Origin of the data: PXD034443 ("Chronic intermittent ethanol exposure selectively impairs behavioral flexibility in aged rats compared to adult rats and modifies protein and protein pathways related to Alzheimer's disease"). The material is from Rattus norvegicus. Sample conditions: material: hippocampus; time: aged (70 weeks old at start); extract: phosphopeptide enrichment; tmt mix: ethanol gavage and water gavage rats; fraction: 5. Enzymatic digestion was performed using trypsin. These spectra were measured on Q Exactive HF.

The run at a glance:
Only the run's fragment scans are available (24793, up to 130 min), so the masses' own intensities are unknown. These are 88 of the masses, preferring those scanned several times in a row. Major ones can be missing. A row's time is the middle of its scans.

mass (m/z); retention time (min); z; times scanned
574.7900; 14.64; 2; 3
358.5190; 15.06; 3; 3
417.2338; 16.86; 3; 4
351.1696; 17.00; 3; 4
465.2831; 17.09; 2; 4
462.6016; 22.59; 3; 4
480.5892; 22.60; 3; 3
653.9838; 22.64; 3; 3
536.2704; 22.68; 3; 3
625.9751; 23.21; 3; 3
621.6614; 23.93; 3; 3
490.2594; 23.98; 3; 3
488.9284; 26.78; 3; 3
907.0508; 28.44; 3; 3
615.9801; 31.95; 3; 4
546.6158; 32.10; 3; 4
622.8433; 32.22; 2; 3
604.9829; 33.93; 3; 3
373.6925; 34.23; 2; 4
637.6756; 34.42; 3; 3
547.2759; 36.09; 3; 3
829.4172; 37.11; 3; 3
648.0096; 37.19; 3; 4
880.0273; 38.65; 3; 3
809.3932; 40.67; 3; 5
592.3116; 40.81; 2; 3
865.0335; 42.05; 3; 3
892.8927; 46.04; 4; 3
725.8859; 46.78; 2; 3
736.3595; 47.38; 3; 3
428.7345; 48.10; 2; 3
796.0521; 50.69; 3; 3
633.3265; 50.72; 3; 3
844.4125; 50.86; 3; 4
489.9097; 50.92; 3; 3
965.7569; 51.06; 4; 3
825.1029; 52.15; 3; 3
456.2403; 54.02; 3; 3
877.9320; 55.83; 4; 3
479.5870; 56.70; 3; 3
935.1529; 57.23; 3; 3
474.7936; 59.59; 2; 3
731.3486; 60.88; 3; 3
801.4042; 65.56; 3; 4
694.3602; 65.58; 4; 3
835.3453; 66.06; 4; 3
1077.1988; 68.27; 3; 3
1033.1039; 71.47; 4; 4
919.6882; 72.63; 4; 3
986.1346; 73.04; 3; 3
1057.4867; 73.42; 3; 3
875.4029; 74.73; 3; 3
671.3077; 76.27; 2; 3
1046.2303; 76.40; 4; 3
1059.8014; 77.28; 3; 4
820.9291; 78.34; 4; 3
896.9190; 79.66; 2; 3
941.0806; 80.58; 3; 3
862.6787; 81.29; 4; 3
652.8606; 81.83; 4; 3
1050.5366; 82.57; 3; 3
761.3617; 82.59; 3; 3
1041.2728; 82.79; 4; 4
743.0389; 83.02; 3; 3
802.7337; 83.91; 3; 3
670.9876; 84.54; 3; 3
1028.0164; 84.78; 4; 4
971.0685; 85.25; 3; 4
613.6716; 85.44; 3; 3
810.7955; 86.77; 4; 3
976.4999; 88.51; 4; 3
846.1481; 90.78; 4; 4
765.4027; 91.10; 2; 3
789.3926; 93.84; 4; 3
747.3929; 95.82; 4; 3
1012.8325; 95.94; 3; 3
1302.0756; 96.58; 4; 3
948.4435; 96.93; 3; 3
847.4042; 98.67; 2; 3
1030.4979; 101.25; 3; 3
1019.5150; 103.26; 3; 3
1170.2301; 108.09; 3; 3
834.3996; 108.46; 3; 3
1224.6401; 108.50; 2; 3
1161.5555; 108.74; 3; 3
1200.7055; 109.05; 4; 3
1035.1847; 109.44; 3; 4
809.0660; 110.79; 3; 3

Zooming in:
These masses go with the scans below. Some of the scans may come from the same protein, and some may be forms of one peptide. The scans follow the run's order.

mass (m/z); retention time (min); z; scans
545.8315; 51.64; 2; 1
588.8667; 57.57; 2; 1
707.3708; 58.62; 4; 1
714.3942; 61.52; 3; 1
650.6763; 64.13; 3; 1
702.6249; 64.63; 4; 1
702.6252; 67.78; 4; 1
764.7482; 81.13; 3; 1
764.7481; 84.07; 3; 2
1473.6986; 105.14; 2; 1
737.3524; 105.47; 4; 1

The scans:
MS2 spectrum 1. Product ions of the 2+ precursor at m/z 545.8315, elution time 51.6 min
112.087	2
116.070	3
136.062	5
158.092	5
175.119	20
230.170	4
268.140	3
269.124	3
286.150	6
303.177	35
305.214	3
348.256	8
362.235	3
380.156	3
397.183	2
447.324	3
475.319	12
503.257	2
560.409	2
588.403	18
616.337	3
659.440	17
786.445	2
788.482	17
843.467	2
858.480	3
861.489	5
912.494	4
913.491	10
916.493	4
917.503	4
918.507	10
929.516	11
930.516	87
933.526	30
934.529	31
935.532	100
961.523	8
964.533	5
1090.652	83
Shortlist:
#1 (+304.21)-GLLAEQR 99%
Protein: Microtubule-associated protein 1A (Map1a, P34926)
Assigned peaks: 112.09 is Imm-R-NH3, 158.09 is y1-NH3+, 175.12 is y1+, 286.15 is y2-NH3+, 303.18 is y2+, 305.21 is intact tag, 362.24 is b1+, 447.32 is a2+, 475.32 is b2+, 503.26 is y4+, 560.41 is a3+, 588.40 is b3+, 616.34 is y5+, 659.44 is b4+, 788.48 is b5+, 1090.65 is p+

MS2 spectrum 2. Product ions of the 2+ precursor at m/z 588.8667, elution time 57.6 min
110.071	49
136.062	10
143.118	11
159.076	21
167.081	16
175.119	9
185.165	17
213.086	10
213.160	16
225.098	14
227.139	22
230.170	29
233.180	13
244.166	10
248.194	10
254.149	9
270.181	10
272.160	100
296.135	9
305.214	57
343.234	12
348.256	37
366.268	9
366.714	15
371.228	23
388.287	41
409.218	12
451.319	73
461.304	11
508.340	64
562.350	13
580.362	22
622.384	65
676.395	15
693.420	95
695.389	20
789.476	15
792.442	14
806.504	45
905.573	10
Shortlist:
#1 TGIVLANGK(+304.21) 99%
Protein: Microtubule-associated protein 1A (Map1a, P34926)
Assigned peaks: 159.08 is b2+, 185.17 is IV-CO internal, 213.16 is IV internal, 244.17 is a3+, 254.15 is b3-H2O+, 270.18 is GIV internal, 272.16 is b3+, 305.21 is intact tag, 343.23 is a4+, 371.23 is b4+, 451.32 is y1+, 508.34 is y2+, 622.38 is y3+, 676.40 is y4-NH3+, 693.42 is y4+, 789.48 is y5-NH3+, 806.50 is y5+, 905.57 is y6+

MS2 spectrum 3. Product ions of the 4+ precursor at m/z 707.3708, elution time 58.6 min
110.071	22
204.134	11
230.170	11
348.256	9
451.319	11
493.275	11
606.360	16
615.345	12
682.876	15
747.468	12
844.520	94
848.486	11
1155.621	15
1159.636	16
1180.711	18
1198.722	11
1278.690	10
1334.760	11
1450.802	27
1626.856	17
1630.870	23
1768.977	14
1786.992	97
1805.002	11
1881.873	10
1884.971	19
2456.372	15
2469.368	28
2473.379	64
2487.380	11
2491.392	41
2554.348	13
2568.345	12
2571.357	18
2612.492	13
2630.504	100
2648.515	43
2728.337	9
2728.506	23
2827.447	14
Shortlist:
#1 (+304.21)-GEK(+304.21)ELS(+79.97)SEPRT(+79.97)PPAQK(+304.21) 55%
#2 (+304.21)-GEK(+304.21)ELSS(+79.97)EPRT(+79.97)PPAQK(+304.21) 30%
Protein: Microtubule-associated protein 1A (Map1a, P34926)
Assigned peaks, taking the likeliest candidate: 451.32 is y1+, 682.88 is p-H3PO4++++, 747.47 is y4+, 844.52 is y5+, 1180.71 is y8-H3PO4+, 1278.69 is y8+, 1450.80 is b8-H3PO4+, 1884.97 is b11-H3PO4+

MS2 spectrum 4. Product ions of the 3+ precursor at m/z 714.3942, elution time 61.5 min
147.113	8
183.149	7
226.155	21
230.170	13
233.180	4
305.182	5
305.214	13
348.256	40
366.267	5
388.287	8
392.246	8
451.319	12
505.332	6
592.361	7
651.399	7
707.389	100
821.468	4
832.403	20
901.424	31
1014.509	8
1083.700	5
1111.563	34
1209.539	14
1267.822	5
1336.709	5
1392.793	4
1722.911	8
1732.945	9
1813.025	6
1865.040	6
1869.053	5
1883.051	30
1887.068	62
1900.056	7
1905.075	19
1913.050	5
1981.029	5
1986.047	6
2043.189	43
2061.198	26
Shortlist:
#1 (+304.21)-GES(+79.97)SEALK(+304.21)AEK(+304.21) 50%
#2 (+304.21)-GESS(+79.97)EALK(+304.21)AEK(+304.21) 35%
Protein: Microtubule-associated protein 1A (Map1a, P34926)
Assigned peaks, taking the likeliest candidate: 305.21 is intact tag, 451.32 is y1+, 651.40 is y3+, 1083.70 is y4+, 1267.82 is y6+, 1392.79 is b8-H3PO4+

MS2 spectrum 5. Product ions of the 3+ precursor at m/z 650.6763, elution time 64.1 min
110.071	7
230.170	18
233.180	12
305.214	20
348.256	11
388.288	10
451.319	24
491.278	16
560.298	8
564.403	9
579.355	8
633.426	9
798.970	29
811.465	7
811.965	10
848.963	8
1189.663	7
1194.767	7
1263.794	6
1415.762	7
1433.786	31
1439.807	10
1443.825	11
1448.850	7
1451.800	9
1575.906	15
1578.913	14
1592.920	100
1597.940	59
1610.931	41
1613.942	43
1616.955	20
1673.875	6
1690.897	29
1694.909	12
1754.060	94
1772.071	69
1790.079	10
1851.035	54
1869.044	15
Shortlist:
#1 (+304.21)-ADS(+79.97)K(+304.21)ES(+79.97)LK(+304.21) 90%
Protein: Microtubule-associated protein 1A (Map1a, P34926)
Assigned peaks: 305.21 is intact tag, 348.26 is a1+, 451.32 is y1+, 491.28 is b2+, 560.30 is b3-H3PO4+, 564.40 is y2+, 633.43 is y3-H3PO4+, 1194.77 is y5-H3PO4+

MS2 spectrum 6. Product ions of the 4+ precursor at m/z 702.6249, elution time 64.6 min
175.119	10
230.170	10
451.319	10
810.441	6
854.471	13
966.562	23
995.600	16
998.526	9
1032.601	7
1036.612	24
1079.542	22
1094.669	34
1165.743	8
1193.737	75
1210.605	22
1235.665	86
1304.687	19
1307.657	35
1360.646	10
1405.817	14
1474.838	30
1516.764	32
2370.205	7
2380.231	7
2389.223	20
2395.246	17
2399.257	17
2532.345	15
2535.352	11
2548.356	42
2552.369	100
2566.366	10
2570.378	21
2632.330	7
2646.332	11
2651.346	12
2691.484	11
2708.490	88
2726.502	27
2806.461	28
Shortlist:
#1 (+304.21)-EK(+304.21)EVVPDS(+79.97)PGDK(+304.21)GSTNR 90%
Protein: Microtubule-associated protein 1A (Map1a, P34926)
Assigned peaks: 175.12 is y1+, 966.56 is y6+, 995.60 is b3+, 1094.67 is b4+, 1165.74 is a5+, 1193.74 is b5+, 1235.67 is y9+, 1304.69 is y10-H3PO4+, 1405.82 is b7+, 1474.84 is b8-H3PO4+, 1516.76 is y12-H3PO4+

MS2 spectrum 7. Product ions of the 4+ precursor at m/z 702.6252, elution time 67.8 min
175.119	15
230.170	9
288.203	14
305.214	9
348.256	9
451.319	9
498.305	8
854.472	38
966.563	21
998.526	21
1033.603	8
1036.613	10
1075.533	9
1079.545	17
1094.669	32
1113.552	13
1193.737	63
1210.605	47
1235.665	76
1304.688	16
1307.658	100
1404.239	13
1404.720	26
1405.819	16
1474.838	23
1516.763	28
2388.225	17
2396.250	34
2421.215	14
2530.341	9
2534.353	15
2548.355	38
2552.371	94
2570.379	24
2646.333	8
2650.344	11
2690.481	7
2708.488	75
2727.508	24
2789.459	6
Same precursor as scan 6, but 3 min later. Recurring here: scan 6's b4+, b5+, b7+, y1+, y6+ and y9+.
Shortlist:
#1 (+304.21)-EK(+304.21)EVVPDS(+79.97)PGDK(+304.21)GSTNR 90%
Protein: Microtubule-associated protein 1A (Map1a, P34926)
Assigned peaks: 175.12 is y1+, 305.21 is intact tag, 498.31 is b3++, 966.56 is y6+, 1094.67 is b4+, 1193.74 is b5+, 1235.67 is y9+, 1304.69 is y10-H3PO4+, 1404.24 is p++, 1405.82 is b7+, 1474.84 is b8-H3PO4+, 1516.76 is y12-H3PO4+

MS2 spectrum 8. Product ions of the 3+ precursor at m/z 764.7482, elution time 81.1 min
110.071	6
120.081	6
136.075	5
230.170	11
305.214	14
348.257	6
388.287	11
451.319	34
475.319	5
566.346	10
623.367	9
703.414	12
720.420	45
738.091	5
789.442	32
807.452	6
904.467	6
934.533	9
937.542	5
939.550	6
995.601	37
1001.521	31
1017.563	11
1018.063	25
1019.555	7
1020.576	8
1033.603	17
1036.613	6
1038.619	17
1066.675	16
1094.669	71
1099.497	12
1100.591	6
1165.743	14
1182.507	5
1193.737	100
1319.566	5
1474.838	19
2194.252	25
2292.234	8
Relative to scan 6, this peptide measures about 515.25 Da lighter. Shared peaks include that scan's b3+, b4+ and b5+. Moved by the same mass: that scan's y6+ to 451.32 (y1+ here), y9+ to 720.42 (y4+ here).
Shortlist:
#1 (+304.21)-EK(+304.21)EVVPDS(+79.97)PGDK(+304.21) 99%
Protein: Microtubule-associated protein 1A (Map1a, P34926)
Assigned peaks: 305.21 is intact tag, 451.32 is y1+, 566.35 is y2+, 623.37 is y3+, 703.41 is b7++, 720.42 is y4+, 789.44 is y5-H3PO4+, 904.47 is y6-H3PO4+, 995.60 is b3+, 1001.52 is y7-H3PO4+, 1066.68 is a4+, 1094.67 is b4+, 1099.50 is y7+, 1100.59 is y8-H3PO4+, 1165.74 is a5+, 1193.74 is b5+, 1474.84 is b8-H3PO4+, 2292.23 is p+

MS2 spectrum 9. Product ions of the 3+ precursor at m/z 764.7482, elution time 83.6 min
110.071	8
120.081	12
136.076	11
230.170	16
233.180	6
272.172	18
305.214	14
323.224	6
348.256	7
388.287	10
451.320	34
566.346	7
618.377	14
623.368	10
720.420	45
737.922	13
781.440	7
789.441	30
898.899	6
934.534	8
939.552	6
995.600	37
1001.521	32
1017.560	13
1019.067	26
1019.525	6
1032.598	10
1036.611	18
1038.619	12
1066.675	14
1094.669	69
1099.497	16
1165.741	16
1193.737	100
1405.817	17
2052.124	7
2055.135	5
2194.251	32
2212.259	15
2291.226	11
Same precursor as scan 8, but 3 min later. Shared peaks include that scan's b3+, b4+, b5+, y1+, y2+, y3+, y4+ and y7+.
Shortlist:
#1 (+304.21)-EK(+304.21)EVVPDS(+79.97)PGDK(+304.21) 99%
Protein: Microtubule-associated protein 1A (Map1a, P34926)
Assigned peaks: 305.21 is intact tag, 451.32 is y1+, 566.35 is y2+, 623.37 is y3+, 720.42 is y4+, 737.92 is b8-H3PO4++, 789.44 is y5-H3PO4+, 995.60 is b3+, 1001.52 is y7-H3PO4+, 1066.68 is a4+, 1094.67 is b4+, 1099.50 is y7+, 1165.74 is a5+, 1193.74 is b5+, 1405.82 is b7+

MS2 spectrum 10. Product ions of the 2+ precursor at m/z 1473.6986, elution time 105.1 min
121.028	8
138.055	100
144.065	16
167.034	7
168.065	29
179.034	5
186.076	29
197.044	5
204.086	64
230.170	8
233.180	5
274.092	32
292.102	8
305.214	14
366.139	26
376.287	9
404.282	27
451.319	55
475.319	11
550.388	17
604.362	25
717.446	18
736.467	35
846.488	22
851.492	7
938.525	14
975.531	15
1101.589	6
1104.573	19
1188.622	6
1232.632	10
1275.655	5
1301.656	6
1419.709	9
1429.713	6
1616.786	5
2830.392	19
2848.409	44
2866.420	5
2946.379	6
Shortlist:
#1 (+304.21)-VAELEEEQS(+79.97)QGSSSYSDWVK(+304.21) 98%
Protein: Microtubule-associated protein 1A (Map1a, P34926)
Assigned peaks: 305.21 is intact tag, 376.29 is a1+, 404.28 is b1+, 451.32 is y1+, 475.32 is b2+, 550.39 is y2+, 604.36 is b3+, 717.45 is b4+, 736.47 is y3+, 846.49 is b5+, 851.49 is y4+, 938.53 is y5+, 975.53 is b6+, 1101.59 is y6+, 1104.57 is b7+, 1188.62 is y7+, 1232.63 is b8+, 1275.66 is y8+, 1301.66 is b9-H3PO4+, 1419.71 is y10+, 1429.71 is b10-H3PO4+, 1616.79 is y12-H3PO4+, 2946.38 is p+

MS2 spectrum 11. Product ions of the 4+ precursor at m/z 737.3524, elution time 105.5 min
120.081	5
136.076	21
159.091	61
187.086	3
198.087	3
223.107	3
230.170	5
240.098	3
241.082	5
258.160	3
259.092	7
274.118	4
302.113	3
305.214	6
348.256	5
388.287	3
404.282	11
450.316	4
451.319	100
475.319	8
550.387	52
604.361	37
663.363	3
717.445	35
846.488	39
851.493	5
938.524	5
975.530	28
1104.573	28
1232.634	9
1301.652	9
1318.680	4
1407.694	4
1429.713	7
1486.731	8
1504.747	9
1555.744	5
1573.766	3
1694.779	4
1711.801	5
The same neutral mass as scan 10, at another charge and at about the same time. Recurring here: scan 10's b5+, b6+, b7+, b8+, y1+, y2+, y4+ and y5+.
Shortlist:
#1 (+304.21)-VAELEEEQS(+79.97)QGSSSYSDWVK(+304.21) 55%
#2 (+304.21)-VAELEEEQSQGS(+79.97)SSYSDWVK(+304.21) 15%
#3 (+304.21)-VAELEEEQSQGSS(+79.97)SYSDWVK(+304.21) 15%
#4 (+304.21)-VAELEEEQSQGSSS(+79.97)YSDWVK(+304.21) 10%
Protein: Microtubule-associated protein 1A (Map1a, P34926)
Assigned peaks, taking the likeliest candidate: 136.08 is Imm-Y, 159.09 is Imm-W, 241.08 is EE-H2O internal, 259.09 is EE internal, 274.12 is DW-CO internal, 302.11 is DW internal, 305.21 is intact tag, 404.28 is b1+, 451.32 is y1+, 475.32 is b2+, 550.39 is y2+, 604.36 is b3+, 717.45 is b4+, 846.49 is b5+, 851.49 is y4+, 938.52 is y5+, 975.53 is b6+, 1104.57 is b7+, 1232.63 is b8+, 1301.65 is b9-H3PO4+, 1429.71 is b10-H3PO4+, 1486.73 is b11-H3PO4+, 1573.77 is b12-H3PO4+

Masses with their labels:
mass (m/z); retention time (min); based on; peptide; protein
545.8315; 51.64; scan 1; (+304.21)-GLLAEQR; Map1a
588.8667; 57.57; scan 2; TGIVLANGK(+304.21); Map1a
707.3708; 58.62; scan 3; (+304.21)-GEK(+304.21)ELS(+79.97)SEPRT(+79.97)PPAQK(+304.21) (site uncertain); Map1a
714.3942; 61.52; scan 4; (+304.21)-GES(+79.97)SEALK(+304.21)AEK(+304.21) (site uncertain); Map1a
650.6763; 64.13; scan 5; (+304.21)-ADS(+79.97)K(+304.21)ES(+79.97)LK(+304.21); Map1a
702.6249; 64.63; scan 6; (+304.21)-EK(+304.21)EVVPDS(+79.97)PGDK(+304.21)GSTNR; Map1a
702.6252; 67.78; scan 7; (+304.21)-EK(+304.21)EVVPDS(+79.97)PGDK(+304.21)GSTNR; Map1a
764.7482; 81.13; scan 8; (+304.21)-EK(+304.21)EVVPDS(+79.97)PGDK(+304.21); Map1a
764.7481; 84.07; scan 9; (+304.21)-EK(+304.21)EVVPDS(+79.97)PGDK(+304.21); Map1a
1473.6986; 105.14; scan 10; (+304.21)-VAELEEEQS(+79.97)QGSSSYSDWVK(+304.21); Map1a
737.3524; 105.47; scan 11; (+304.21)-VAELEEEQS(+79.97)QGSSSYSDWVK(+304.21) (site uncertain); Map1a

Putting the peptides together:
- Scans 1, 2, 3, 4, 5, 6, 7, 8, 9, 10 and 11: 8 peptides of Microtubule-associated protein 1A (Map1a, P34926). These scans cover residues 106-125, 227-235, 317-324, 382-392, 494-509, 544-550 and 591-607 of its 2774 residues.